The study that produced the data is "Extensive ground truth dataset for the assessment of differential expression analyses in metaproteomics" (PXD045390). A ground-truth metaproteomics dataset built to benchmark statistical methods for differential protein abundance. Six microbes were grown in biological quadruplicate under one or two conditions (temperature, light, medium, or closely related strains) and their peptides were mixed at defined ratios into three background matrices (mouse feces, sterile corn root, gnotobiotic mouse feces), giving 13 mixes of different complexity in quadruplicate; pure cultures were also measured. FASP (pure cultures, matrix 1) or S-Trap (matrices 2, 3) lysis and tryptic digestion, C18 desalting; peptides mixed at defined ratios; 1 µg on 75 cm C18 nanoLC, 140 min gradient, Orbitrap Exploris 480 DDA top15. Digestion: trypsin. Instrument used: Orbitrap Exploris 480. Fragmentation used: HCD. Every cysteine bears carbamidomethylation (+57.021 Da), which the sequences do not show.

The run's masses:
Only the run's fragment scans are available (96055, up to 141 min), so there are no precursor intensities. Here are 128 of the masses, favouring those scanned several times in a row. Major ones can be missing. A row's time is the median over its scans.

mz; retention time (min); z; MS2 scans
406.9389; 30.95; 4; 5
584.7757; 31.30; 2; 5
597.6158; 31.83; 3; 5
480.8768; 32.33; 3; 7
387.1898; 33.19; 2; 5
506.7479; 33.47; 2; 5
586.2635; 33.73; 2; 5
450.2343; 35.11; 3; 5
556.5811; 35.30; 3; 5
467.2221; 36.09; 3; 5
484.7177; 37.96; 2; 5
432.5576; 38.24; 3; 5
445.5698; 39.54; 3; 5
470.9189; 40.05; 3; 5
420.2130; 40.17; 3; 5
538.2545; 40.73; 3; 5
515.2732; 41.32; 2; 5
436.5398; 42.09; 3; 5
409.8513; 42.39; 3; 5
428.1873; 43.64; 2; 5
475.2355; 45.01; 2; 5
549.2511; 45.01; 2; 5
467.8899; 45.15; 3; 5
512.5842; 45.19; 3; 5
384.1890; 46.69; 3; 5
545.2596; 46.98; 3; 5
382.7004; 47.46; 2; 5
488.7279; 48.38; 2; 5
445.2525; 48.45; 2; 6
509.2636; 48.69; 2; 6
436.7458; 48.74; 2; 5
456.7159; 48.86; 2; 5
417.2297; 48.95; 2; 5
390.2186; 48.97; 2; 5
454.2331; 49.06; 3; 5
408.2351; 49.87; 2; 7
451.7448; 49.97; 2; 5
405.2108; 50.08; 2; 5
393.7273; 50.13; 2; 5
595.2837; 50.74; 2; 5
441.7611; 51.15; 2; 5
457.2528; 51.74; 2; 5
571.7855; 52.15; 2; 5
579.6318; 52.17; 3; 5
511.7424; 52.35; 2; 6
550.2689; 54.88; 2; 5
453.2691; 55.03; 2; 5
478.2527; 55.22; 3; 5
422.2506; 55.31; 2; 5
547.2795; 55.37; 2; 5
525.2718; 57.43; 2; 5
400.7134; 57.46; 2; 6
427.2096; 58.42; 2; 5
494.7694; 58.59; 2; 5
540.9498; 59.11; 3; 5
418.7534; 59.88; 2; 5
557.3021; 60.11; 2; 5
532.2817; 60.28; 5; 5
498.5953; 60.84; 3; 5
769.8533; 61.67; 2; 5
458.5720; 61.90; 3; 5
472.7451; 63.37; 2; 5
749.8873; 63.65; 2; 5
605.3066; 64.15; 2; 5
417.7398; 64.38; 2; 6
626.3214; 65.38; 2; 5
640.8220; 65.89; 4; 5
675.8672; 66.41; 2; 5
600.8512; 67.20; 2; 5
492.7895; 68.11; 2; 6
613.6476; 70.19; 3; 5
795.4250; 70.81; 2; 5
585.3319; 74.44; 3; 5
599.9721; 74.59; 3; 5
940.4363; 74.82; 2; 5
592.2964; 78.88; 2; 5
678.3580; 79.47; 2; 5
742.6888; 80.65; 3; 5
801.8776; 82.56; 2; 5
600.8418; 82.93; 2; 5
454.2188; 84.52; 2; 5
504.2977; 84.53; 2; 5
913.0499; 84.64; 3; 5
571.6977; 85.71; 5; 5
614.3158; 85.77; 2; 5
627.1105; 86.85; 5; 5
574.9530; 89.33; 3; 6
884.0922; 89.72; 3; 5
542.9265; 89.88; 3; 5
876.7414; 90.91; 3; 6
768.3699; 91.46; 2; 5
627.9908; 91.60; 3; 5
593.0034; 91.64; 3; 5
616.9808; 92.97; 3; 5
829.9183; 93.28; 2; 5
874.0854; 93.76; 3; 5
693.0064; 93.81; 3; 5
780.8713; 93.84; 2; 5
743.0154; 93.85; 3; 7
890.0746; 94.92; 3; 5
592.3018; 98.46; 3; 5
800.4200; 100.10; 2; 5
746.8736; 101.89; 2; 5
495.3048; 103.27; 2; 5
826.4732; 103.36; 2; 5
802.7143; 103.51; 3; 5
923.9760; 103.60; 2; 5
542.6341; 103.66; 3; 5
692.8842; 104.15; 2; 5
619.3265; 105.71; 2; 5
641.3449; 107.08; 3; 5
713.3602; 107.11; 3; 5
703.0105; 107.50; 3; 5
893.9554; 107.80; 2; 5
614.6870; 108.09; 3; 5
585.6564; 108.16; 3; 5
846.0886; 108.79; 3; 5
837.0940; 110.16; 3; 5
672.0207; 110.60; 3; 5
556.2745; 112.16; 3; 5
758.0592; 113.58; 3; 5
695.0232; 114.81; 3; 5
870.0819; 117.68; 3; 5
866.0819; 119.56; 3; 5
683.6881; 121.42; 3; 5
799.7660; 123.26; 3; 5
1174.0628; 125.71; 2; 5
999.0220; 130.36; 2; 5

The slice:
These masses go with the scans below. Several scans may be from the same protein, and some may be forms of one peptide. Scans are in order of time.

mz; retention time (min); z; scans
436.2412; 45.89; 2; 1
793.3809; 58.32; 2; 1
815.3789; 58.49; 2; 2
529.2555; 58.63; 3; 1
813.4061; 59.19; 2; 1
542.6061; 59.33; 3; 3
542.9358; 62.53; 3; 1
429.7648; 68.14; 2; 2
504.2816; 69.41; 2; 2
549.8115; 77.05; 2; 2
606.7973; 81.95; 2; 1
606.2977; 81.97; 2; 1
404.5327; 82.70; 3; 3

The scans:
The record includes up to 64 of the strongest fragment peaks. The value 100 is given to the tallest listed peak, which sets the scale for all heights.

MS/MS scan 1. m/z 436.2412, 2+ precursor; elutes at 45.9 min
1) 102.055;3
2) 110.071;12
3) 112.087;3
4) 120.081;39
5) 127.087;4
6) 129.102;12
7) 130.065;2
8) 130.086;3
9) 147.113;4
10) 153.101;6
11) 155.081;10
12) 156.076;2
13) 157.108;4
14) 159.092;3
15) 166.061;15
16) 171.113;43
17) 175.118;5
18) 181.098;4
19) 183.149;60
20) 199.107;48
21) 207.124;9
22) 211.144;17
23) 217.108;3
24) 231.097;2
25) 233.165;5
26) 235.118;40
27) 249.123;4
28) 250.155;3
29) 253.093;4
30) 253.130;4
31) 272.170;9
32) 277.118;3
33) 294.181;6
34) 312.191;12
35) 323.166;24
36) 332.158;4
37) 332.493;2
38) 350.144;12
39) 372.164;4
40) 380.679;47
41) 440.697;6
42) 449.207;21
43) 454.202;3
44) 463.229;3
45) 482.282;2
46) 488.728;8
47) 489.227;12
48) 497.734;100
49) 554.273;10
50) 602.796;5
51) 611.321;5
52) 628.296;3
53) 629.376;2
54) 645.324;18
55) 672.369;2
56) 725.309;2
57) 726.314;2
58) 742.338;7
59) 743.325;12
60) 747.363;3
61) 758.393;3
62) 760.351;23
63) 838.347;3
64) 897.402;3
Best candidate: none found

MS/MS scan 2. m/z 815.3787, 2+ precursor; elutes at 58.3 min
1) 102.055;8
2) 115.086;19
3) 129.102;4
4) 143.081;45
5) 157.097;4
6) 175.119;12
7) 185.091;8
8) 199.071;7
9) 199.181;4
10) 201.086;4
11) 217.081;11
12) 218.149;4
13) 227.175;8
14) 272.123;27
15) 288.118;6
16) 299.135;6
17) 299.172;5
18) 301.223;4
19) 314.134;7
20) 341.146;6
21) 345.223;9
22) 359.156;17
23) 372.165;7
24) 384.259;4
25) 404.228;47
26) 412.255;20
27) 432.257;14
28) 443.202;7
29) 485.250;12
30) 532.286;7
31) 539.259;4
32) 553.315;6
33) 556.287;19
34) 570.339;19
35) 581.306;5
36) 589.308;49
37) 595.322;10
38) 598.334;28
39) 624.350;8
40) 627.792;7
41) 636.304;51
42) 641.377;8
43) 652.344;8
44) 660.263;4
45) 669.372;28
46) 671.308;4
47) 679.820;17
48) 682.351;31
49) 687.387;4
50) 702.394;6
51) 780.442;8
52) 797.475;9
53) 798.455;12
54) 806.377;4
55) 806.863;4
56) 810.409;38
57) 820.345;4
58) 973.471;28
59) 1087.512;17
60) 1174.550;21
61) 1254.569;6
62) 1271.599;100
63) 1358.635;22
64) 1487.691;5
Best candidate: AAESPSNYQSYSGIR
ID confidence: 99%
Competing matches: nothing close
Annotated peaks:
1) 102.055;8 "immonium E"
2) 115.086;19 "a2"
3) 129.102;4 "?"
4) 143.081;45 "b2"
5) 157.097;4 "int SP-CO"
6) 175.119;12 "y1"
7) 185.091;8 "int SP"
8) 199.071;7 "int ES-H2O"
9) 199.181;4 "?"
10) 201.086;4 "int AE"
11) 217.081;11 "int ES"
12) 218.149;4 "?"
13) 227.175;8 "?"
14) 272.123;27 "b3"
15) 288.118;6 "int AES"
16) 299.135;6 "int PSN"
17) 299.172;5 "?"
18) 301.223;4 "?"
19) 314.134;7 "int ESP"
20) 341.146;6 "b4-H2O"
21) 345.223;9 "y3"
22) 359.156;17 "b4"
23) 372.165;7 "?"
24) 384.259;4 "?"
25) 404.228;47 "?"
26) 412.255;20 "?"
27) 432.257;14 "y4"
28) 443.202;7 "?"
29) 485.250;12 "?"
30) 532.286;7 "?"
31) 539.259;4 "?"
32) 553.315;6 "?"
33) 556.287;19 "?"
34) 570.339;19 "?"
35) 581.306;5 "?"
36) 589.308;49 "?"
37) 595.322;10 "y5"
38) 598.334;28 "?"
39) 624.350;8 "?"
40) 627.792;7 "y11-NH3^2"
41) 636.304;51 "y11^2"
42) 641.377;8 "?"
43) 652.344;8 "?"
44) 660.263;4 "?"
45) 669.372;28 "?"
46) 671.308;4 "y12-NH3^2"
47) 679.820;17 "y12^2"
48) 682.351;31 "y6"
49) 687.387;4 "?"
50) 702.394;6 "?"
51) 780.442;8 "?"
52) 797.475;9 "?"
53) 798.455;12 "?"
54) 806.377;4 "precursor-H2O^2"
55) 806.863;4 "precursor-NH3^2"
56) 810.409;38 "y7"
57) 820.345;4 "b8"
58) 973.471;28 "y8"
59) 1087.512;17 "y9"
60) 1174.550;21 "y10"
61) 1254.569;6 "y11-NH3"
62) 1271.599;100 "y11"
63) 1358.635;22 "y12"
64) 1487.691;5 "?"

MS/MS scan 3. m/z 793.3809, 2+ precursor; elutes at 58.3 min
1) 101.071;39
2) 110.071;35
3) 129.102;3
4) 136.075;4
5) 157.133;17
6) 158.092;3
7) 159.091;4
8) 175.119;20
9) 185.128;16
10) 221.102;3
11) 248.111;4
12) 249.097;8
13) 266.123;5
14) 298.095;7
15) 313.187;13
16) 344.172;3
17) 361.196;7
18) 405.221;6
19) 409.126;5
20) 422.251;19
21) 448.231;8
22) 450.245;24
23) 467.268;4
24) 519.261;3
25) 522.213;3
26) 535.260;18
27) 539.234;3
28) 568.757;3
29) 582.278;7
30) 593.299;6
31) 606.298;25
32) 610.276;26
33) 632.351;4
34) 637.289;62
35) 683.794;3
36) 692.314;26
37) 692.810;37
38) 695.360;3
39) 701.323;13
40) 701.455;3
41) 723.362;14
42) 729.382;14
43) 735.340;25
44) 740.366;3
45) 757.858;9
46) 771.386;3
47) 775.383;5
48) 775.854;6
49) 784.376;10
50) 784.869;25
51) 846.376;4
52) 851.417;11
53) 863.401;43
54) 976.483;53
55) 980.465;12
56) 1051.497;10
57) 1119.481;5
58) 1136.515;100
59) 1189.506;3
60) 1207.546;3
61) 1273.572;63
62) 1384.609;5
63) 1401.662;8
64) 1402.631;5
Best candidate: ALQHCLQEASSWR
ID confidence: 99%
Competing matches: nothing close
Annotated peaks:
1) 101.071;39 "immonium Q"
2) 110.071;35 "immonium H"
3) 129.102;3 "?"
4) 136.075;4 "?"
5) 157.133;17 "a2"
6) 158.092;3 "y1-NH3"
7) 159.091;4 "immonium W"
8) 175.119;20 "y1"
9) 185.128;16 "b2"
10) 221.102;3 "?"
11) 248.111;4 "?"
12) 249.097;8 "?"
13) 266.123;5 "int QH"
14) 298.095;7 "int HC"
15) 313.187;13 "b3"
16) 344.172;3 "y2-NH3"
17) 361.196;7 "y2"
18) 405.221;6 "?"
19) 409.126;5 "?"
20) 422.251;19 "a4"
21) 448.231;8 "y3"
22) 450.245;24 "b4"
23) 467.268;4 "?"
24) 519.261;3 "?"
25) 522.213;3 "?"
26) 535.260;18 "y4"
27) 539.234;3 "int LQHC"
28) 568.757;3 "y9^2"
29) 582.278;7 "a5"
30) 593.299;6 "?"
31) 606.298;25 "y5"
32) 610.276;26 "b5"
33) 632.351;4 "?"
34) 637.289;62 "y10^2"
35) 683.794;3 "?"
36) 692.314;26 "y11-H2O^2"
37) 692.810;37 "y11-NH3^2"
38) 695.360;3 "a6"
39) 701.323;13 "y11^2"
40) 701.455;3 "?"
41) 723.362;14 "b6"
42) 729.382;14 "?"
43) 735.340;25 "y6"
44) 740.366;3 "?"
45) 757.858;9 "y12^2"
46) 771.386;3 "?"
47) 775.383;5 "?"
48) 775.854;6 "?"
49) 784.376;10 "precursor-H2O^2"
50) 784.869;25 "precursor-NH3^2"
51) 846.376;4 "y7-NH3"
52) 851.417;11 "b7"
53) 863.401;43 "y7"
54) 976.483;53 "y8"
55) 980.465;12 "b8"
56) 1051.497;10 "b9"
57) 1119.481;5 "y9-NH3"
58) 1136.515;100 "y9"
59) 1189.506;3 "?"
60) 1207.546;3 "b11-H2O"
61) 1273.572;63 "y10"
62) 1384.609;5 "y11-NH3"
63) 1401.662;8 "?"
64) 1402.631;5 "?"

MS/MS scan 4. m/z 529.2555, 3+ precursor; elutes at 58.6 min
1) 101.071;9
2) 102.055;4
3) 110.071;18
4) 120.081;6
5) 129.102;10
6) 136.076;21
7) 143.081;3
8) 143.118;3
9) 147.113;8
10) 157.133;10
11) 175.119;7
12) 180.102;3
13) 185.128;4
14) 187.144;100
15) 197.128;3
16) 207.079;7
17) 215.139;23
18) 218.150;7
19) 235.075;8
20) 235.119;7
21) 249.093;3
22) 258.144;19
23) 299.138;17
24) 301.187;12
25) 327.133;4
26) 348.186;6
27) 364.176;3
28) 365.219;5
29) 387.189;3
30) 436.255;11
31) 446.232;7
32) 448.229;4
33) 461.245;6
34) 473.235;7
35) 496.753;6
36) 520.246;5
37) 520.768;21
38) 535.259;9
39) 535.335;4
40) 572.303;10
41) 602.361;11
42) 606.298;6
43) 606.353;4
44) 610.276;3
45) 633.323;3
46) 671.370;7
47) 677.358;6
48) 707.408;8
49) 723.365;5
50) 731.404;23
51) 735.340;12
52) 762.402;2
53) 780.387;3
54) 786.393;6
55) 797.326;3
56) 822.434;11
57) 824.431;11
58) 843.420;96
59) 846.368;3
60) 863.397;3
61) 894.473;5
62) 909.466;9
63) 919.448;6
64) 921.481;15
Same neutral mass as scan 3, at another charge and at about the same time. The peaks in common include that scan's b5, b6, y1, y3, y4, y5, y6 and y7.
Best candidate: ALQHCLQEASSWR
ID confidence: 90%
Competing matches: nothing close
Annotated peaks:
1) 101.071;9 "immonium Q"
2) 102.055;4 "immonium E"
3) 110.071;18 "immonium H"
4) 120.081;6 "?"
5) 129.102;10 "?"
6) 136.076;21 "?"
7) 143.081;3 "?"
8) 143.118;3 "?"
9) 147.113;8 "?"
10) 157.133;10 "a2"
11) 175.119;7 "y1"
12) 180.102;3 "?"
13) 185.128;4 "b2"
14) 187.144;100 "?"
15) 197.128;3 "?"
16) 207.079;7 "?"
17) 215.139;23 "?"
18) 218.150;7 "?"
19) 235.075;8 "?"
20) 235.119;7 "?"
21) 249.093;3 "?"
22) 258.144;19 "?"
23) 299.138;17 "?"
24) 301.187;12 "?"
25) 327.133;4 "?"
26) 348.186;6 "?"
27) 364.176;3 "?"
28) 365.219;5 "?"
29) 387.189;3 "?"
30) 436.255;11 "?"
31) 446.232;7 "?"
32) 448.229;4 "y3"
33) 461.245;6 "?"
34) 473.235;7 "?"
35) 496.753;6 "?"
36) 520.246;5 "?"
37) 520.768;21 "?"
38) 535.259;9 "y4"
39) 535.335;4 "?"
40) 572.303;10 "?"
41) 602.361;11 "?"
42) 606.298;6 "y5"
43) 606.353;4 "?"
44) 610.276;3 "b5"
45) 633.323;3 "?"
46) 671.370;7 "?"
47) 677.358;6 "?"
48) 707.408;8 "?"
49) 723.365;5 "b6"
50) 731.404;23 "?"
51) 735.340;12 "y6"
52) 762.402;2 "?"
53) 780.387;3 "?"
54) 786.393;6 "?"
55) 797.326;3 "?"
56) 822.434;11 "?"
57) 824.431;11 "?"
58) 843.420;96 "?"
59) 846.368;3 "y7-NH3"
60) 863.397;3 "y7"
61) 894.473;5 "?"
62) 909.466;9 "?"
63) 919.448;6 "?"
64) 921.481;15 "?"
Likely also present: TIGDVVGDGPK [z=2] - y1 (147.113), b2 (215.139), y3 (301.187), b4 (387.189), y5 (473.235), y6 (572.303), y7 (671.370), y8 (786.393), y9 (843.420)

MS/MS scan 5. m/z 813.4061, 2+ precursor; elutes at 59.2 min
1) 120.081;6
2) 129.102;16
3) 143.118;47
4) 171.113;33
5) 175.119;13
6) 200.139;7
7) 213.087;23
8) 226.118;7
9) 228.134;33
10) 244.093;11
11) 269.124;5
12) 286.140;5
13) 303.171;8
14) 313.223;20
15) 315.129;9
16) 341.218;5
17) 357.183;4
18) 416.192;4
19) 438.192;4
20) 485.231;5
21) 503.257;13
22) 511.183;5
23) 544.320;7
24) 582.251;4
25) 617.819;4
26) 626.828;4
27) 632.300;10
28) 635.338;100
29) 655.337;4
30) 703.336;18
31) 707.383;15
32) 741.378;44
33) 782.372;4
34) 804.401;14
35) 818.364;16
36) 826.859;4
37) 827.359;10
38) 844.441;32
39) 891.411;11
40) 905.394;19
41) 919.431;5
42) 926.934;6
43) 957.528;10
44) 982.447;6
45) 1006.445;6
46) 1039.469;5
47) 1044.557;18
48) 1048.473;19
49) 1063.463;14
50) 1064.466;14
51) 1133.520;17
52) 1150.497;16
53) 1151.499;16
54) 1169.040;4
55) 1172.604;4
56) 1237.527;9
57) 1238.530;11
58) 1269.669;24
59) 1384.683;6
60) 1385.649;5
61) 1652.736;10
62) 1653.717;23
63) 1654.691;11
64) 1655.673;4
Best candidate: GSPDPQSLHYNAALR
ID confidence: 99%
Competing matches: nothing close
Annotated peaks:
1) 120.081;6 "?"
2) 129.102;16 "?"
3) 143.118;47 "?"
4) 171.113;33 "?"
5) 175.119;13 "y1"
6) 200.139;7 "?"
7) 213.087;23 "?"
8) 226.118;7 "?"
9) 228.134;33 "?"
10) 244.093;11 "?"
11) 269.124;5 "?"
12) 286.140;5 "?"
13) 303.171;8 "?"
14) 313.223;20 "?"
15) 315.129;9 "?"
16) 341.218;5 "?"
17) 357.183;4 "?"
18) 416.192;4 "?"
19) 438.192;4 "?"
20) 485.231;5 "?"
21) 503.257;13 "?"
22) 511.183;5 "?"
23) 544.320;7 "y5"
24) 582.251;4 "b6"
25) 617.819;4 "?"
26) 626.828;4 "y11-NH3^2"
27) 632.300;10 "?"
28) 635.338;100 "y11^2"
29) 655.337;4 "?"
30) 703.336;18 "?"
31) 707.383;15 "y6"
32) 741.378;44 "y13^2"
33) 782.372;4 "b8"
34) 804.401;14 "precursor-H2O^2"
35) 818.364;16 "?"
36) 826.859;4 "?"
37) 827.359;10 "?"
38) 844.441;32 "y7"
39) 891.411;11 "?"
40) 905.394;19 "?"
41) 919.431;5 "b9"
42) 926.934;6 "?"
43) 957.528;10 "y8"
44) 982.447;6 "?"
45) 1006.445;6 "?"
46) 1039.469;5 "?"
47) 1044.557;18 "y9"
48) 1048.473;19 "?"
49) 1063.463;14 "?"
50) 1064.466;14 "?"
51) 1133.520;17 "?"
52) 1150.497;16 "?"
53) 1151.499;16 "?"
54) 1169.040;4 "?"
55) 1172.604;4 "?"
56) 1237.527;9 "?"
57) 1238.530;11 "?"
58) 1269.669;24 "y11"
59) 1384.683;6 "?"
60) 1385.649;5 "?"
61) 1652.736;10 "?"
62) 1653.717;23 "?"
63) 1654.691;11 "?"
64) 1655.673;4 "?"
Likely also present: VAGIDQAKPGNFSSGTSDAEAEQR [z=3] - b2 (171.113), b3 (228.134), b4 (341.218), y4 (503.257), y5 (632.300), b7 (655.337), y6 (703.336), y7 (818.364), y8 (905.394), y9 (1006.445), y10 (1063.463), y11 (1150.497), y12 (1237.527)

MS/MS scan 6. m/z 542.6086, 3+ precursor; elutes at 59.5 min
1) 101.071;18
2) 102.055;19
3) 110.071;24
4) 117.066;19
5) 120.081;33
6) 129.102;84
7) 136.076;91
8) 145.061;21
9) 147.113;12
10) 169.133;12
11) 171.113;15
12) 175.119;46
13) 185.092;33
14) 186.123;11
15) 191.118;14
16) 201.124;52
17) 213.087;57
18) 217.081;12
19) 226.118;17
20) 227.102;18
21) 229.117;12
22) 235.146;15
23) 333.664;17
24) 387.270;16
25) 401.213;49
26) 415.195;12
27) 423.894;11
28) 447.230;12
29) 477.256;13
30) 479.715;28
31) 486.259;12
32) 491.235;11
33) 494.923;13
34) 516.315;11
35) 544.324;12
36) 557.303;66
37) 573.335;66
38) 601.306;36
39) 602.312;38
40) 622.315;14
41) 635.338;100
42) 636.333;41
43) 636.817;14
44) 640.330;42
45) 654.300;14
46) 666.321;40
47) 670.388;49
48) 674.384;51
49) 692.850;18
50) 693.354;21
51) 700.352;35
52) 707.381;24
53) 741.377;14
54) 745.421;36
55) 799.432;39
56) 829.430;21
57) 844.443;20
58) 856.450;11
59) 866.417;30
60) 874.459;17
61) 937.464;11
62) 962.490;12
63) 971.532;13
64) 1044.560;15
Same neutral mass as scan 5, in a different charge state and at about the same time. The peaks in common include scan 5's y1, y5, y6, y7, y9, y11^2 and y13^2.
Best candidate: GSPDPQSLHYNAALR
ID confidence: 99%
Competing matches: nothing close
Annotated peaks:
1) 101.071;18 "immonium Q"
2) 102.055;19 "?"
3) 110.071;24 "immonium H"
4) 117.066;19 "a2"
5) 120.081;33 "?"
6) 129.102;84 "?"
7) 136.076;91 "immonium Y"
8) 145.061;21 "b2"
9) 147.113;12 "?"
10) 169.133;12 "?"
11) 171.113;15 "?"
12) 175.119;46 "y1"
13) 185.092;33 "?"
14) 186.123;11 "?"
15) 191.118;14 "?"
16) 201.124;52 "?"
17) 213.087;57 "?"
18) 217.081;12 "?"
19) 226.118;17 "?"
20) 227.102;18 "?"
21) 229.117;12 "?"
22) 235.146;15 "?"
23) 333.664;17 "?"
24) 387.270;16 "?"
25) 401.213;49 "?"
26) 415.195;12 "?"
27) 423.894;11 "?"
28) 447.230;12 "?"
29) 477.256;13 "?"
30) 479.715;28 "?"
31) 486.259;12 "?"
32) 491.235;11 "?"
33) 494.923;13 "?"
34) 516.315;11 "?"
35) 544.324;12 "y5"
36) 557.303;66 "?"
37) 573.335;66 "?"
38) 601.306;36 "?"
39) 602.312;38 "?"
40) 622.315;14 "?"
41) 635.338;100 "y11^2"
42) 636.333;41 "?"
43) 636.817;14 "?"
44) 640.330;42 "?"
45) 654.300;14 "?"
46) 666.321;40 "?"
47) 670.388;49 "?"
48) 674.384;51 "?"
49) 692.850;18 "y12^2"
50) 693.354;21 "y12^2 iso1"
51) 700.352;35 "?"
52) 707.381;24 "y6"
53) 741.377;14 "y13^2"
54) 745.421;36 "?"
55) 799.432;39 "?"
56) 829.430;21 "?"
57) 844.443;20 "y7"
58) 856.450;11 "?"
59) 866.417;30 "?"
60) 874.459;17 "?"
61) 937.464;11 "?"
62) 962.490;12 "?"
63) 971.532;13 "?"
64) 1044.560;15 "y9"

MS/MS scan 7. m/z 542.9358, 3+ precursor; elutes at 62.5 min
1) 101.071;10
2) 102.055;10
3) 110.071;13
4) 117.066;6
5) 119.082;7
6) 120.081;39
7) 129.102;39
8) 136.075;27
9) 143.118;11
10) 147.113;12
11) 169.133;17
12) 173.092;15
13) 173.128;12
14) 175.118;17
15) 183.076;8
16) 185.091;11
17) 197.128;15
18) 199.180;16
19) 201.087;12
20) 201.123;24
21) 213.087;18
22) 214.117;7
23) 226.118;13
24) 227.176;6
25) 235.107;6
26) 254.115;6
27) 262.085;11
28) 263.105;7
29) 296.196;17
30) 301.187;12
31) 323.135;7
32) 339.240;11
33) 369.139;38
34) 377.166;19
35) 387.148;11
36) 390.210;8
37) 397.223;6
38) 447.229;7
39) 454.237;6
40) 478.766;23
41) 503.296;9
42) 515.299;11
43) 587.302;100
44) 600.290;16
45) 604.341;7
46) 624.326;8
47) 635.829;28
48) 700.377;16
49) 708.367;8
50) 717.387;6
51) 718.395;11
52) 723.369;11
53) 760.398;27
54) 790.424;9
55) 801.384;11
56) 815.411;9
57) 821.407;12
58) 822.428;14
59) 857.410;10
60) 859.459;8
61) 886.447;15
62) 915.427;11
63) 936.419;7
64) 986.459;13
Best candidate: GSPDPQSLHYN(+0.98)AALR
ID confidence: 30%
Competing matches: nothing close
Annotated peaks:
1) 101.071;10 "immonium Q"
2) 102.055;10 "?"
3) 110.071;13 "immonium H"
4) 117.066;6 "a2"
5) 119.082;7 "?"
6) 120.081;39 "?"
7) 129.102;39 "?"
8) 136.075;27 "immonium Y"
9) 143.118;11 "?"
10) 147.113;12 "?"
11) 169.133;17 "?"
12) 173.092;15 "?"
13) 173.128;12 "?"
14) 175.118;17 "y1"
15) 183.076;8 "?"
16) 185.091;11 "?"
17) 197.128;15 "?"
18) 199.180;16 "?"
19) 201.087;12 "?"
20) 201.123;24 "?"
21) 213.087;18 "?"
22) 214.117;7 "a3"
23) 226.118;13 "?"
24) 227.176;6 "?"
25) 235.107;6 "?"
26) 254.115;6 "?"
27) 262.085;11 "?"
28) 263.105;7 "?"
29) 296.196;17 "?"
30) 301.187;12 "?"
31) 323.135;7 "?"
32) 339.240;11 "?"
33) 369.139;38 "?"
34) 377.166;19 "?"
35) 387.148;11 "?"
36) 390.210;8 "?"
37) 397.223;6 "?"
38) 447.229;7 "?"
39) 454.237;6 "?"
40) 478.766;23 "?"
41) 503.296;9 "?"
42) 515.299;11 "?"
43) 587.302;100 "y10^2"
44) 600.290;16 "?"
45) 604.341;7 "?"
46) 624.326;8 "?"
47) 635.829;28 "y11^2"
48) 700.377;16 "?"
49) 708.367;8 "y6"
50) 717.387;6 "?"
51) 718.395;11 "?"
52) 723.369;11 "?"
53) 760.398;27 "?"
54) 790.424;9 "?"
55) 801.384;11 "?"
56) 815.411;9 "?"
57) 821.407;12 "?"
58) 822.428;14 "?"
59) 857.410;10 "?"
60) 859.459;8 "?"
61) 886.447;15 "?"
62) 915.427;11 "?"
63) 936.419;7 "?"
64) 986.459;13 "?"

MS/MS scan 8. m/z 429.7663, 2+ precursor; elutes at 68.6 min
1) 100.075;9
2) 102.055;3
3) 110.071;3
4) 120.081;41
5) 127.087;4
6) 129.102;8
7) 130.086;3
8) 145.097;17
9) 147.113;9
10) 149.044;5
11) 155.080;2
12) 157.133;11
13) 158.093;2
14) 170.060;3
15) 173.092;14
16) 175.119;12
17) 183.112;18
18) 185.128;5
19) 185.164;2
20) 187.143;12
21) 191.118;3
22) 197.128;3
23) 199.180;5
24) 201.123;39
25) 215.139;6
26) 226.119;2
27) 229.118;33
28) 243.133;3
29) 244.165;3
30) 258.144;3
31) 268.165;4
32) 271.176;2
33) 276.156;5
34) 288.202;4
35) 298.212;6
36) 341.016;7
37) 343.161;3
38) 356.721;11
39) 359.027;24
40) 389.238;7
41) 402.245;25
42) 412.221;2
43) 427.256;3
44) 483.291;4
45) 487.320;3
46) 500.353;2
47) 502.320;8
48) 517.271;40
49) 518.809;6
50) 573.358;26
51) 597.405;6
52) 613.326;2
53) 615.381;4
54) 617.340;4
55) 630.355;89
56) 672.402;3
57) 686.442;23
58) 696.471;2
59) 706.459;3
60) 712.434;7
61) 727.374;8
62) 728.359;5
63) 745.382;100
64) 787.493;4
Best candidate: ATIALLEK
ID confidence: 99%
Competing matches: nothing close
Annotated peaks:
1) 100.075;9 "?"
2) 102.055;3 "immonium E"
3) 110.071;3 "?"
4) 120.081;41 "?"
5) 127.087;4 "?"
6) 129.102;8 "y1-H2O"
7) 130.086;3 "y1-NH3"
8) 145.097;17 "a2"
9) 147.113;9 "y1"
10) 149.044;5 "?"
11) 155.080;2 "b2-H2O"
12) 157.133;11 "?"
13) 158.093;2 "?"
14) 170.060;3 "?"
15) 173.092;14 "b2"
16) 175.119;12 "?"
17) 183.112;18 "?"
18) 185.128;5 "?"
19) 185.164;2 "?"
20) 187.143;12 "?"
21) 191.118;3 "?"
22) 197.128;3 "?"
23) 199.180;5 "?"
24) 201.123;39 "?"
25) 215.139;6 "?"
26) 226.119;2 "?"
27) 229.118;33 "?"
28) 243.133;3 "?"
29) 244.165;3 "?"
30) 258.144;3 "y2-H2O"
31) 268.165;4 "b3-H2O"
32) 271.176;2 "?"
33) 276.156;5 "y2"
34) 288.202;4 "?"
35) 298.212;6 "?"
36) 341.016;7 "?"
37) 343.161;3 "?"
38) 356.721;11 "?"
39) 359.027;24 "?"
40) 389.238;7 "y3"
41) 402.245;25 "?"
42) 412.221;2 "?"
43) 427.256;3 "?"
44) 483.291;4 "?"
45) 487.320;3 "?"
46) 500.353;2 "?"
47) 502.320;8 "y4"
48) 517.271;40 "?"
49) 518.809;6 "?"
50) 573.358;26 "y5"
51) 597.405;6 "?"
52) 613.326;2 "?"
53) 615.381;4 "?"
54) 617.340;4 "?"
55) 630.355;89 "?"
56) 672.402;3 "?"
57) 686.442;23 "y6"
58) 696.471;2 "?"
59) 706.459;3 "?"
60) 712.434;7 "b7"
61) 727.374;8 "?"
62) 728.359;5 "?"
63) 745.382;100 "?"
64) 787.493;4 "y7"

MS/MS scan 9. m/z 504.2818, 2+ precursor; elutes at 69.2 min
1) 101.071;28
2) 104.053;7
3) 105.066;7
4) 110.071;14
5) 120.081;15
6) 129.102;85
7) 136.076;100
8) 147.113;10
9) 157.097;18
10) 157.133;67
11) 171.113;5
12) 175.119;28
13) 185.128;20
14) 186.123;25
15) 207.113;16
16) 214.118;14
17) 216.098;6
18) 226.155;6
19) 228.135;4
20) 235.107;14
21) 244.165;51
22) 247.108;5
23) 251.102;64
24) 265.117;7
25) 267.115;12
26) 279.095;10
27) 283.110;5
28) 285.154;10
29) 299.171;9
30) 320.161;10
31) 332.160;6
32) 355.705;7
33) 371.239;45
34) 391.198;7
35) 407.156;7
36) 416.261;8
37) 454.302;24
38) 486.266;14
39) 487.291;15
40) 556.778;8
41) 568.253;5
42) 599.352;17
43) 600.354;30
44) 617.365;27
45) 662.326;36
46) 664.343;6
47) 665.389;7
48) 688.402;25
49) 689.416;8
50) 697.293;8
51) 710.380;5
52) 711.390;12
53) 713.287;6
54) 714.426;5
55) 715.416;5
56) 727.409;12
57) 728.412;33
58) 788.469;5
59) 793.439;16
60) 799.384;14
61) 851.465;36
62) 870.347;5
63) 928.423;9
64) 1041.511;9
Best candidate: GVYAYPIPK
ID confidence: 99%
Competing matches: nothing close
Annotated peaks:
1) 101.071;28 "?"
2) 104.053;7 "?"
3) 105.066;7 "?"
4) 110.071;14 "?"
5) 120.081;15 "?"
6) 129.102;85 "a2"
7) 136.076;100 "immonium Y"
8) 147.113;10 "y1"
9) 157.097;18 "b2"
10) 157.133;67 "?"
11) 171.113;5 "?"
12) 175.119;28 "?"
13) 185.128;20 "?"
14) 186.123;25 "?"
15) 207.113;16 "?"
16) 214.118;14 "?"
17) 216.098;6 "?"
18) 226.155;6 "y2-H2O"
19) 228.135;4 "?"
20) 235.107;14 "?"
21) 244.165;51 "y2"
22) 247.108;5 "?"
23) 251.102;64 "?"
24) 265.117;7 "?"
25) 267.115;12 "?"
26) 279.095;10 "?"
27) 283.110;5 "?"
28) 285.154;10 "?"
29) 299.171;9 "?"
30) 320.161;10 "b3"
31) 332.160;6 "int AYP"
32) 355.705;7 "?"
33) 371.239;45 "?"
34) 391.198;7 "b4"
35) 407.156;7 "?"
36) 416.261;8 "?"
37) 454.302;24 "y4"
38) 486.266;14 "?"
39) 487.291;15 "?"
40) 556.778;8 "?"
41) 568.253;5 "?"
42) 599.352;17 "?"
43) 600.354;30 "?"
44) 617.365;27 "y5"
45) 662.326;36 "?"
46) 664.343;6 "?"
47) 665.389;7 "?"
48) 688.402;25 "y6"
49) 689.416;8 "?"
50) 697.293;8 "?"
51) 710.380;5 "?"
52) 711.390;12 "?"
53) 713.287;6 "?"
54) 714.426;5 "?"
55) 715.416;5 "?"
56) 727.409;12 "?"
57) 728.412;33 "?"
58) 788.469;5 "?"
59) 793.439;16 "?"
60) 799.384;14 "?"
61) 851.465;36 "y7"
62) 870.347;5 "?"
63) 928.423;9 "?"
64) 1041.511;9 "?"
Likely also present: DYQLDPVR [z=2] - y1 (175.119), b2 (279.095), y3 (371.239), b3 (407.156), y4 (486.266), y5 (599.352), y6 (727.409)

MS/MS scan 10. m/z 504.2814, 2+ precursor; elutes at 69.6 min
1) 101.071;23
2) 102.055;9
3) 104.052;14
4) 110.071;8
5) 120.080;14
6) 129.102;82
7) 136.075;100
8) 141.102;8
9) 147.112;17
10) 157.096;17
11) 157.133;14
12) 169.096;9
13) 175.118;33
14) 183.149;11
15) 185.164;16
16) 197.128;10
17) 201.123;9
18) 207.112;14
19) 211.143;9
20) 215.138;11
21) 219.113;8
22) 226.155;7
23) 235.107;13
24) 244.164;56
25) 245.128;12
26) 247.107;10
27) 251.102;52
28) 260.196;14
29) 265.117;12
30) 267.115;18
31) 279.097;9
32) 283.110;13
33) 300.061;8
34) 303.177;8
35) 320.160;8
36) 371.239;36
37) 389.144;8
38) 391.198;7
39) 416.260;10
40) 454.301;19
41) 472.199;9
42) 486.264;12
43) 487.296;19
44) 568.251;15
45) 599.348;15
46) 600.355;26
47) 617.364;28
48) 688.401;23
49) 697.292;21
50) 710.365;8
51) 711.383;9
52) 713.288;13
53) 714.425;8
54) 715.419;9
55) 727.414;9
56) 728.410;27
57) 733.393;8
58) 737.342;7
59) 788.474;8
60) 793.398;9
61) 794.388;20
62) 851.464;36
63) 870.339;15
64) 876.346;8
Same precursor as scan 9 and at about the same time. The peaks in common include that scan's b3, b4, y1, y2, y4, y5, y6 and y7.
Best candidate: GVYAYPIPK
ID confidence: 99%
Competing matches: nothing close
Annotated peaks:
1) 101.071;23 "?"
2) 102.055;9 "?"
3) 104.052;14 "?"
4) 110.071;8 "?"
5) 120.080;14 "?"
6) 129.102;82 "a2"
7) 136.075;100 "immonium Y"
8) 141.102;8 "?"
9) 147.112;17 "y1"
10) 157.096;17 "b2"
11) 157.133;14 "?"
12) 169.096;9 "?"
13) 175.118;33 "?"
14) 183.149;11 "?"
15) 185.164;16 "?"
16) 197.128;10 "?"
17) 201.123;9 "?"
18) 207.112;14 "?"
19) 211.143;9 "?"
20) 215.138;11 "?"
21) 219.113;8 "?"
22) 226.155;7 "y2-H2O"
23) 235.107;13 "?"
24) 244.164;56 "y2"
25) 245.128;12 "?"
26) 247.107;10 "?"
27) 251.102;52 "?"
28) 260.196;14 "?"
29) 265.117;12 "?"
30) 267.115;18 "?"
31) 279.097;9 "?"
32) 283.110;13 "?"
33) 300.061;8 "?"
34) 303.177;8 "?"
35) 320.160;8 "b3"
36) 371.239;36 "?"
37) 389.144;8 "?"
38) 391.198;7 "b4"
39) 416.260;10 "?"
40) 454.301;19 "y4"
41) 472.199;9 "?"
42) 486.264;12 "?"
43) 487.296;19 "?"
44) 568.251;15 "?"
45) 599.348;15 "?"
46) 600.355;26 "?"
47) 617.364;28 "y5"
48) 688.401;23 "y6"
49) 697.292;21 "?"
50) 710.365;8 "?"
51) 711.383;9 "?"
52) 713.288;13 "?"
53) 714.425;8 "?"
54) 715.419;9 "?"
55) 727.414;9 "?"
56) 728.410;27 "?"
57) 733.393;8 "?"
58) 737.342;7 "?"
59) 788.474;8 "?"
60) 793.398;9 "?"
61) 794.388;20 "?"
62) 851.464;36 "y7"
63) 870.339;15 "?"
64) 876.346;8 "?"

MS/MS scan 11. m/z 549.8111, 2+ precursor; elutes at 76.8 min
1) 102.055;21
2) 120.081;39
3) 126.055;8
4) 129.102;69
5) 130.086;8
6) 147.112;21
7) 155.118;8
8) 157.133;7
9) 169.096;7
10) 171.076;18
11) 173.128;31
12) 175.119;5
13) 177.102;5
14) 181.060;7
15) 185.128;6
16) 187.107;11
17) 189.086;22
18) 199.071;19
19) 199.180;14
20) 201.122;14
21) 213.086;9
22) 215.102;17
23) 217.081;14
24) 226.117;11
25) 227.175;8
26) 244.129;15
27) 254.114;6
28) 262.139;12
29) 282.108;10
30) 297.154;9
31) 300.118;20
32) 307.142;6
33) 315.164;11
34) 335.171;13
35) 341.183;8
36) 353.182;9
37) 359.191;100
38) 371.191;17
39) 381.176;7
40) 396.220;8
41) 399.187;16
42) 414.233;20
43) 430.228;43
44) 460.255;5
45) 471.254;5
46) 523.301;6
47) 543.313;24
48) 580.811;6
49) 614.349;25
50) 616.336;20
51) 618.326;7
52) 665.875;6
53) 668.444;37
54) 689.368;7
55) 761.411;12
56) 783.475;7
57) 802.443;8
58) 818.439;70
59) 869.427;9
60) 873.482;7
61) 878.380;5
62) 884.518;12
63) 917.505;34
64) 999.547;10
Best candidate: VDTDPVLLAR
ID confidence: 90%
Competing matches: nothing close
Annotated peaks:
1) 102.055;21 "?"
2) 120.081;39 "?"
3) 126.055;8 "?"
4) 129.102;69 "?"
5) 130.086;8 "?"
6) 147.112;21 "?"
7) 155.118;8 "?"
8) 157.133;7 "?"
9) 169.096;7 "?"
10) 171.076;18 "?"
11) 173.128;31 "?"
12) 175.119;5 "y1"
13) 177.102;5 "?"
14) 181.060;7 "?"
15) 185.128;6 "?"
16) 187.107;11 "a2"
17) 189.086;22 "?"
18) 199.071;19 "?"
19) 199.180;14 "?"
20) 201.122;14 "?"
21) 213.086;9 "?"
22) 215.102;17 "b2"
23) 217.081;14 "?"
24) 226.117;11 "?"
25) 227.175;8 "?"
26) 244.129;15 "?"
27) 254.114;6 "?"
28) 262.139;12 "?"
29) 282.108;10 "?"
30) 297.154;9 "?"
31) 300.118;20 "?"
32) 307.142;6 "?"
33) 315.164;11 "?"
34) 335.171;13 "?"
35) 341.183;8 "?"
36) 353.182;9 "?"
37) 359.191;100 "?"
38) 371.191;17 "?"
39) 381.176;7 "?"
40) 396.220;8 "?"
41) 399.187;16 "?"
42) 414.233;20 "?"
43) 430.228;43 "?"
44) 460.255;5 "?"
45) 471.254;5 "?"
46) 523.301;6 "?"
47) 543.313;24 "?"
48) 580.811;6 "?"
49) 614.349;25 "?"
50) 616.336;20 "?"
51) 618.326;7 "?"
52) 665.875;6 "?"
53) 668.444;37 "y6"
54) 689.368;7 "?"
55) 761.411;12 "?"
56) 783.475;7 "y7"
57) 802.443;8 "?"
58) 818.439;70 "?"
59) 869.427;9 "?"
60) 873.482;7 "?"
61) 878.380;5 "?"
62) 884.518;12 "y8"
63) 917.505;34 "?"
64) 999.547;10 "y9"
Likely also present: ESTVADKVGFALAPDK [z=3] - y1 (147.112), b2 (217.081), y2 (262.139), y3 (359.191), y4 (430.228), y5 (543.313), y6 (614.349), y8 (818.439), y9 (917.505)

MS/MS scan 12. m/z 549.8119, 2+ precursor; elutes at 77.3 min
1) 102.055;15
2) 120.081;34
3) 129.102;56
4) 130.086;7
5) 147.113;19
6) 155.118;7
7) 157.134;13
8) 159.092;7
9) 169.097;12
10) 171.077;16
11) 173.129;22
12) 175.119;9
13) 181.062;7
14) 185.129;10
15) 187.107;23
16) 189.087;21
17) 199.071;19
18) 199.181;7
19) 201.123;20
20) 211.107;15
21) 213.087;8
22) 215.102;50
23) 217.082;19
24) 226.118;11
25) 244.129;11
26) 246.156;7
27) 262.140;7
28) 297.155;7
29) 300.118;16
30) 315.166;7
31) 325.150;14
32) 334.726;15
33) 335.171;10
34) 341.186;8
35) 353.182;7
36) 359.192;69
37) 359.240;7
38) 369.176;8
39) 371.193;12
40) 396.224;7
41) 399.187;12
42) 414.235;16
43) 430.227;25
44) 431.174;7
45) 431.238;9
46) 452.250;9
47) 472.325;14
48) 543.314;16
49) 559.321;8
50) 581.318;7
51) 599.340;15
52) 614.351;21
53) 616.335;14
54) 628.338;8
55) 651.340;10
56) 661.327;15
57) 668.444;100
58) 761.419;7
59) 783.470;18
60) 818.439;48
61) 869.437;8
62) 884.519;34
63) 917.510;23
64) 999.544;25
The same precursor as scan 11 and at about the same time. Recurring here: that scan's b2, y1, y6, y7, y8 and y9.
Best candidate: VDTDPVLLAR
ID confidence: 99%
Competing matches: nothing close
Annotated peaks:
1) 102.055;15 "?"
2) 120.081;34 "?"
3) 129.102;56 "?"
4) 130.086;7 "?"
5) 147.113;19 "?"
6) 155.118;7 "?"
7) 157.134;13 "?"
8) 159.092;7 "?"
9) 169.097;12 "?"
10) 171.077;16 "?"
11) 173.129;22 "?"
12) 175.119;9 "y1"
13) 181.062;7 "?"
14) 185.129;10 "?"
15) 187.107;23 "a2"
16) 189.087;21 "?"
17) 199.071;19 "?"
18) 199.181;7 "?"
19) 201.123;20 "?"
20) 211.107;15 "?"
21) 213.087;8 "?"
22) 215.102;50 "b2"
23) 217.082;19 "?"
24) 226.118;11 "?"
25) 244.129;11 "?"
26) 246.156;7 "y2"
27) 262.140;7 "?"
28) 297.155;7 "?"
29) 300.118;16 "?"
30) 315.166;7 "?"
31) 325.150;14 "?"
32) 334.726;15 "y6^2"
33) 335.171;10 "?"
34) 341.186;8 "?"
35) 353.182;7 "?"
36) 359.192;69 "?"
37) 359.240;7 "y3"
38) 369.176;8 "?"
39) 371.193;12 "?"
40) 396.224;7 "?"
41) 399.187;12 "?"
42) 414.235;16 "?"
43) 430.227;25 "?"
44) 431.174;7 "b4"
45) 431.238;9 "?"
46) 452.250;9 "?"
47) 472.325;14 "y4"
48) 543.314;16 "?"
49) 559.321;8 "?"
50) 581.318;7 "?"
51) 599.340;15 "?"
52) 614.351;21 "?"
53) 616.335;14 "?"
54) 628.338;8 "?"
55) 651.340;10 "?"
56) 661.327;15 "?"
57) 668.444;100 "y6"
58) 761.419;7 "?"
59) 783.470;18 "y7"
60) 818.439;48 "?"
61) 869.437;8 "?"
62) 884.519;34 "y8"
63) 917.510;23 "?"
64) 999.544;25 "y9"
Likely also present: ESTVADKVGFALAPDK [z=3] - y1 (147.113), b2 (217.082), y2 (262.140), y3 (359.192), y4 (430.227), y5 (543.314), y6 (614.351), y7 (761.419), y8 (818.439), y9 (917.510)

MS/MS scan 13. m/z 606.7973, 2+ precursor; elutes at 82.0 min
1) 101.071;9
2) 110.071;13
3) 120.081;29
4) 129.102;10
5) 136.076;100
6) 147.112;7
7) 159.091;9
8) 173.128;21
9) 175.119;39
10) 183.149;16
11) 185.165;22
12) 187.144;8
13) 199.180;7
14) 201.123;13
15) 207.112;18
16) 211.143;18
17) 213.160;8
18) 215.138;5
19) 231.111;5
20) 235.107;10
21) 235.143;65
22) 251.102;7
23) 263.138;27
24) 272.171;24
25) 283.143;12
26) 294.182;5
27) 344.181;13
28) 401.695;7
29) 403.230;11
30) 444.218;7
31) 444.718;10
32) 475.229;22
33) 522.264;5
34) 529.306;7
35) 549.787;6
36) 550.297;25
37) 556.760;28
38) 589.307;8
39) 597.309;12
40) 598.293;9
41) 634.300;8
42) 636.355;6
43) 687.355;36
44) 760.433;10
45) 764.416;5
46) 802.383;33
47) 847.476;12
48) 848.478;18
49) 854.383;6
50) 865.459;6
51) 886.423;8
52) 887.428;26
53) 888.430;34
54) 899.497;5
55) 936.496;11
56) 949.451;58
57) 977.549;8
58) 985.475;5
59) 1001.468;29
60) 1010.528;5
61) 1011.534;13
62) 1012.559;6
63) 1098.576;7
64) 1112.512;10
Best candidate: VYFDHFLDR via the M+1 peak
ID confidence: 99%
Competing matches: nothing close
Annotated peaks:
1) 101.071;9 "?"
2) 110.071;13 "immonium H"
3) 120.081;29 "immonium F"
4) 129.102;10 "?"
5) 136.076;100 "immonium Y"
6) 147.112;7 "?"
7) 159.091;9 "?"
8) 173.128;21 "?"
9) 175.119;39 "y1"
10) 183.149;16 "?"
11) 185.165;22 "?"
12) 187.144;8 "?"
13) 199.180;7 "?"
14) 201.123;13 "?"
15) 207.112;18 "?"
16) 211.143;18 "?"
17) 213.160;8 "?"
18) 215.138;5 "?"
19) 231.111;5 "?"
20) 235.107;10 "?"
21) 235.143;65 "a2"
22) 251.102;7 "?"
23) 263.138;27 "b2"
24) 272.171;24 "?"
25) 283.143;12 "?"
26) 294.182;5 "?"
27) 344.181;13 "y5^2"
28) 401.695;7 "y6^2"
29) 403.230;11 "y3"
30) 444.218;7 "?"
31) 444.718;10 "?"
32) 475.229;22 "y7^2"
33) 522.264;5 "?"
34) 529.306;7 "?"
35) 549.787;6 "?"
36) 550.297;25 "y4"
37) 556.760;28 "y8^2"
38) 589.307;8 "?"
39) 597.309;12 "?"
40) 598.293;9 "?"
41) 634.300;8 "?"
42) 636.355;6 "?"
43) 687.355;36 "y5"
44) 760.433;10 "?"
45) 764.416;5 "?"
46) 802.383;33 "y6"
47) 847.476;12 "?"
48) 848.478;18 "?"
49) 854.383;6 "?"
50) 865.459;6 "?"
51) 886.423;8 "?"
52) 887.428;26 "?"
53) 888.430;34 "?"
54) 899.497;5 "?"
55) 936.496;11 "?"
56) 949.451;58 "y7"
57) 977.549;8 "?"
58) 985.475;5 "?"
59) 1001.468;29 "?"
60) 1010.528;5 "?"
61) 1011.534;13 "?"
62) 1012.559;6 "?"
63) 1098.576;7 "?"
64) 1112.512;10 "y8"

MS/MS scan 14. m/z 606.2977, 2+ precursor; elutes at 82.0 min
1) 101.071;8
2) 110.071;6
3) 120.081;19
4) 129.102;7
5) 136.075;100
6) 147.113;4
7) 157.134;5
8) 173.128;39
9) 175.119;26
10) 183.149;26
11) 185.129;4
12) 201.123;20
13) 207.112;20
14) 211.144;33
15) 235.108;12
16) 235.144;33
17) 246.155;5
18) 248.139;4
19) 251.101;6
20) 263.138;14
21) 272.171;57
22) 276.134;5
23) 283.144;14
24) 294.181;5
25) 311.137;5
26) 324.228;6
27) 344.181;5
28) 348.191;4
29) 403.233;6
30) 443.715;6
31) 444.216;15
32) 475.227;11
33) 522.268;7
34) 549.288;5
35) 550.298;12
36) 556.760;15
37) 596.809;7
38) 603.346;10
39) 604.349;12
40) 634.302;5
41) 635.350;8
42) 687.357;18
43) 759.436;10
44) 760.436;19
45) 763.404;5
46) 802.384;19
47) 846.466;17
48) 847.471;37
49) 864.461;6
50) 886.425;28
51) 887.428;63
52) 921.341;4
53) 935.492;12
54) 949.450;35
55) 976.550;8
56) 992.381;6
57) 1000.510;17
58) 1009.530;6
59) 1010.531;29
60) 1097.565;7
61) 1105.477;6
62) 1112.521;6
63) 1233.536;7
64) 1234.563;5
Best candidate: VYFDHFLDR
ID confidence: 99%
Competing matches: nothing close
Annotated peaks:
1) 101.071;8 "?"
2) 110.071;6 "immonium H"
3) 120.081;19 "immonium F"
4) 129.102;7 "?"
5) 136.075;100 "immonium Y"
6) 147.113;4 "?"
7) 157.134;5 "?"
8) 173.128;39 "?"
9) 175.119;26 "y1"
10) 183.149;26 "?"
11) 185.129;4 "?"
12) 201.123;20 "?"
13) 207.112;20 "?"
14) 211.144;33 "?"
15) 235.108;12 "?"
16) 235.144;33 "a2"
17) 246.155;5 "?"
18) 248.139;4 "?"
19) 251.101;6 "?"
20) 263.138;14 "b2"
21) 272.171;57 "?"
22) 276.134;5 "?"
23) 283.144;14 "?"
24) 294.181;5 "?"
25) 311.137;5 "?"
26) 324.228;6 "?"
27) 344.181;5 "y5^2"
28) 348.191;4 "?"
29) 403.233;6 "y3"
30) 443.715;6 "?"
31) 444.216;15 "?"
32) 475.227;11 "y7^2"
33) 522.268;7 "?"
34) 549.288;5 "?"
35) 550.298;12 "y4"
36) 556.760;15 "y8^2"
37) 596.809;7 "?"
38) 603.346;10 "?"
39) 604.349;12 "?"
40) 634.302;5 "?"
41) 635.350;8 "?"
42) 687.357;18 "y5"
43) 759.436;10 "?"
44) 760.436;19 "?"
45) 763.404;5 "?"
46) 802.384;19 "y6"
47) 846.466;17 "?"
48) 847.471;37 "?"
49) 864.461;6 "?"
50) 886.425;28 "?"
51) 887.428;63 "?"
52) 921.341;4 "?"
53) 935.492;12 "?"
54) 949.450;35 "y7"
55) 976.550;8 "?"
56) 992.381;6 "?"
57) 1000.510;17 "?"
58) 1009.530;6 "?"
59) 1010.531;29 "?"
60) 1097.565;7 "?"
61) 1105.477;6 "?"
62) 1112.521;6 "y8"
63) 1233.536;7 "?"
64) 1234.563;5 "?"

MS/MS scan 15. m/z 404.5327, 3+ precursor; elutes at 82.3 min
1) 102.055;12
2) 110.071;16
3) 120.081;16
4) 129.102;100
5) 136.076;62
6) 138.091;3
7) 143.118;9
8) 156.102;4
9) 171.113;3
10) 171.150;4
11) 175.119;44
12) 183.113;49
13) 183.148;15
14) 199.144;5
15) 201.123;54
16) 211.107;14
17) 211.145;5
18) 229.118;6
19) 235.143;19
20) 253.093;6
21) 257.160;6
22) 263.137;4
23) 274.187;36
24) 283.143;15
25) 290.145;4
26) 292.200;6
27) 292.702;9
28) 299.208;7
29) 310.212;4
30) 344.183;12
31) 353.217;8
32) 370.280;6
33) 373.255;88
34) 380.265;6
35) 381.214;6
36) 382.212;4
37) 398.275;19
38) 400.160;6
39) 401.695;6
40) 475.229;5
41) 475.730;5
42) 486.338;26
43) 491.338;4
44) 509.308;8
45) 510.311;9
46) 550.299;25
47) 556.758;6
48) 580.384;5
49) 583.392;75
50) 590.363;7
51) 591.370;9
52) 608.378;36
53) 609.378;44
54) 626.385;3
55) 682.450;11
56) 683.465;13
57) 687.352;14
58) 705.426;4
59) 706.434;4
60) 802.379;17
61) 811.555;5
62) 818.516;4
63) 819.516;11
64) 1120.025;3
The same neutral mass as scan 14, in a different charge state and at about the same time. Shared peaks include scan 14's b2, y1, y4, y5, y5^2, y6, y7^2 and y8^2.
Best candidate: VYFDHFLDR
ID confidence: 99%
Competing matches: nothing close
Annotated peaks:
1) 102.055;12 "?"
2) 110.071;16 "immonium H"
3) 120.081;16 "immonium F"
4) 129.102;100 "?"
5) 136.076;62 "immonium Y"
6) 138.091;3 "?"
7) 143.118;9 "?"
8) 156.102;4 "?"
9) 171.113;3 "?"
10) 171.150;4 "?"
11) 175.119;44 "y1"
12) 183.113;49 "?"
13) 183.148;15 "?"
14) 199.144;5 "?"
15) 201.123;54 "?"
16) 211.107;14 "?"
17) 211.145;5 "?"
18) 229.118;6 "?"
19) 235.143;19 "a2"
20) 253.093;6 "?"
21) 257.160;6 "?"
22) 263.137;4 "b2"
23) 274.187;36 "?"
24) 283.143;15 "?"
25) 290.145;4 "y2"
26) 292.200;6 "?"
27) 292.702;9 "?"
28) 299.208;7 "?"
29) 310.212;4 "?"
30) 344.183;12 "y5^2"
31) 353.217;8 "?"
32) 370.280;6 "?"
33) 373.255;88 "?"
34) 380.265;6 "?"
35) 381.214;6 "?"
36) 382.212;4 "a3"
37) 398.275;19 "?"
38) 400.160;6 "int FDH"
39) 401.695;6 "y6^2"
40) 475.229;5 "y7^2"
41) 475.730;5 "y7^2 iso1"
42) 486.338;26 "?"
43) 491.338;4 "?"
44) 509.308;8 "?"
45) 510.311;9 "?"
46) 550.299;25 "y4"
47) 556.758;6 "y8^2"
48) 580.384;5 "?"
49) 583.392;75 "?"
50) 590.363;7 "?"
51) 591.370;9 "?"
52) 608.378;36 "?"
53) 609.378;44 "?"
54) 626.385;3 "?"
55) 682.450;11 "?"
56) 683.465;13 "?"
57) 687.352;14 "y5"
58) 705.426;4 "?"
59) 706.434;4 "?"
60) 802.379;17 "y6"
61) 811.555;5 "?"
62) 818.516;4 "?"
63) 819.516;11 "?"
64) 1120.025;3 "?"
Likely also present: EVGLKVPLVVR [z=3] - b2 (229.118), y2 (274.187), y3 (373.255), y4 (486.338), y5 (583.392), b6 (626.385)

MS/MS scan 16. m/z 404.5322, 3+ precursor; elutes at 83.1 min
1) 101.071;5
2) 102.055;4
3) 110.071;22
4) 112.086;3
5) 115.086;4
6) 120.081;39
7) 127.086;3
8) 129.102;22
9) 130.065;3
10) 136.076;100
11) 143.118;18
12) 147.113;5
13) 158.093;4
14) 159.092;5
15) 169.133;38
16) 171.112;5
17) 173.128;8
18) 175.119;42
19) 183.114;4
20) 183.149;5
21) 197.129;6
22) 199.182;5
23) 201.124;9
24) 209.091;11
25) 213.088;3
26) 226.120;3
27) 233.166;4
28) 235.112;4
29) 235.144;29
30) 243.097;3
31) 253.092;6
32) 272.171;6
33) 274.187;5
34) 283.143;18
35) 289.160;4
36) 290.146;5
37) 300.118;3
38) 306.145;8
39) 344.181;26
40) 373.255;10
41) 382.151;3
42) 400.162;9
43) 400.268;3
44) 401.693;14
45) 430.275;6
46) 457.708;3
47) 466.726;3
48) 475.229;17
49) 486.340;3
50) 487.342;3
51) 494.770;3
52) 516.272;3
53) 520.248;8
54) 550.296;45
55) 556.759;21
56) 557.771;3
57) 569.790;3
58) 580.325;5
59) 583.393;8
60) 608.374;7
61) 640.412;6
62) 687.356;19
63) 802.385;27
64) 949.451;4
The same precursor as scan 15. Shared peaks include scan 15's y2, y4, y5, y5^2, y6, y6^2, y7^2 and y8^2.
Best candidate: VYFDHFLDR
ID confidence: 99%
Competing matches: nothing close
Annotated peaks:
1) 101.071;5 "?"
2) 102.055;4 "?"
3) 110.071;22 "immonium H"
4) 112.086;3 "immonium R-NH3"
5) 115.086;4 "?"
6) 120.081;39 "immonium F"
7) 127.086;3 "?"
8) 129.102;22 "?"
9) 130.065;3 "?"
10) 136.076;100 "immonium Y"
11) 143.118;18 "?"
12) 147.113;5 "?"
13) 158.093;4 "y1-NH3"
14) 159.092;5 "?"
15) 169.133;38 "?"
16) 171.112;5 "?"
17) 173.128;8 "?"
18) 175.119;42 "y1"
19) 183.114;4 "?"
20) 183.149;5 "?"
21) 197.129;6 "?"
22) 199.182;5 "?"
23) 201.124;9 "?"
24) 209.091;11 "?"
25) 213.088;3 "?"
26) 226.120;3 "?"
27) 233.166;4 "?"
28) 235.112;4 "?"
29) 235.144;29 "a2"
30) 243.097;3 "?"
31) 253.092;6 "int DH"
32) 272.171;6 "?"
33) 274.187;5 "?"
34) 283.143;18 "?"
35) 289.160;4 "?"
36) 290.146;5 "y2"
37) 300.118;3 "?"
38) 306.145;8 "?"
39) 344.181;26 "y5^2"
40) 373.255;10 "?"
41) 382.151;3 "?"
42) 400.162;9 "int FDH"
43) 400.268;3 "?"
44) 401.693;14 "y6^2"
45) 430.275;6 "?"
46) 457.708;3 "?"
47) 466.726;3 "?"
48) 475.229;17 "y7^2"
49) 486.340;3 "?"
50) 487.342;3 "?"
51) 494.770;3 "?"
52) 516.272;3 "?"
53) 520.248;8 "?"
54) 550.296;45 "y4"
55) 556.759;21 "y8^2"
56) 557.771;3 "?"
57) 569.790;3 "?"
58) 580.325;5 "?"
59) 583.393;8 "?"
60) 608.374;7 "?"
61) 640.412;6 "?"
62) 687.356;19 "y5"
63) 802.385;27 "y6"
64) 949.451;4 "y7"

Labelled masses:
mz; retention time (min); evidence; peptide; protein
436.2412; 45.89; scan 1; not assigned; -
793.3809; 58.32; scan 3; ALQHCLQEASSWR; Uncharacterized protein (Q1MH77)
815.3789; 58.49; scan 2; AAESPSNYQSYSGIR; Uncharacterized protein (Q1MH77)
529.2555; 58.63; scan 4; ALQHCLQEASSWR; Uncharacterized protein (Q1MH77)
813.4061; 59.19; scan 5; GSPDPQSLHYNAALR; Uncharacterized protein (Q1MH77)
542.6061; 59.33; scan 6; GSPDPQSLHYNAALR; Uncharacterized protein (Q1MH77)
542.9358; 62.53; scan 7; GSPDPQSLHYN(+0.98)AALR (only a guess); Uncharacterized protein (Q1MH77), if the peptide is right
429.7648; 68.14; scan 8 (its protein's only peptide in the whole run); ATIALLEK; glutathione transferase (Q1MMM5) (rests on one peptide)
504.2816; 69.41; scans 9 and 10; GVYAYPIPK; Uncharacterized protein (Q1MH77)
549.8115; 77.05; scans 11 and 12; VDTDPVLLAR; Uncharacterized protein (Q1MH77)
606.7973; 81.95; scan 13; VYFDHFLDR via the M+1 peak; Uncharacterized protein (Q1MH77)
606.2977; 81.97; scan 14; VYFDHFLDR; Uncharacterized protein (Q1MH77)
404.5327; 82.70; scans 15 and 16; VYFDHFLDR; Uncharacterized protein (Q1MH77)

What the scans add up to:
- Scans 2, 3, 4, 5, 6, 9, 10, 11, 12, 13, 14, 15 and 16: 6 peptides of Uncharacterized protein (RL2198, Q1MH77, Rhizobium johnstonii). These scans cover residues 18-42, 46-58, 60-74 and 86-103 of its 103 residues. Scan 7 may belong here too.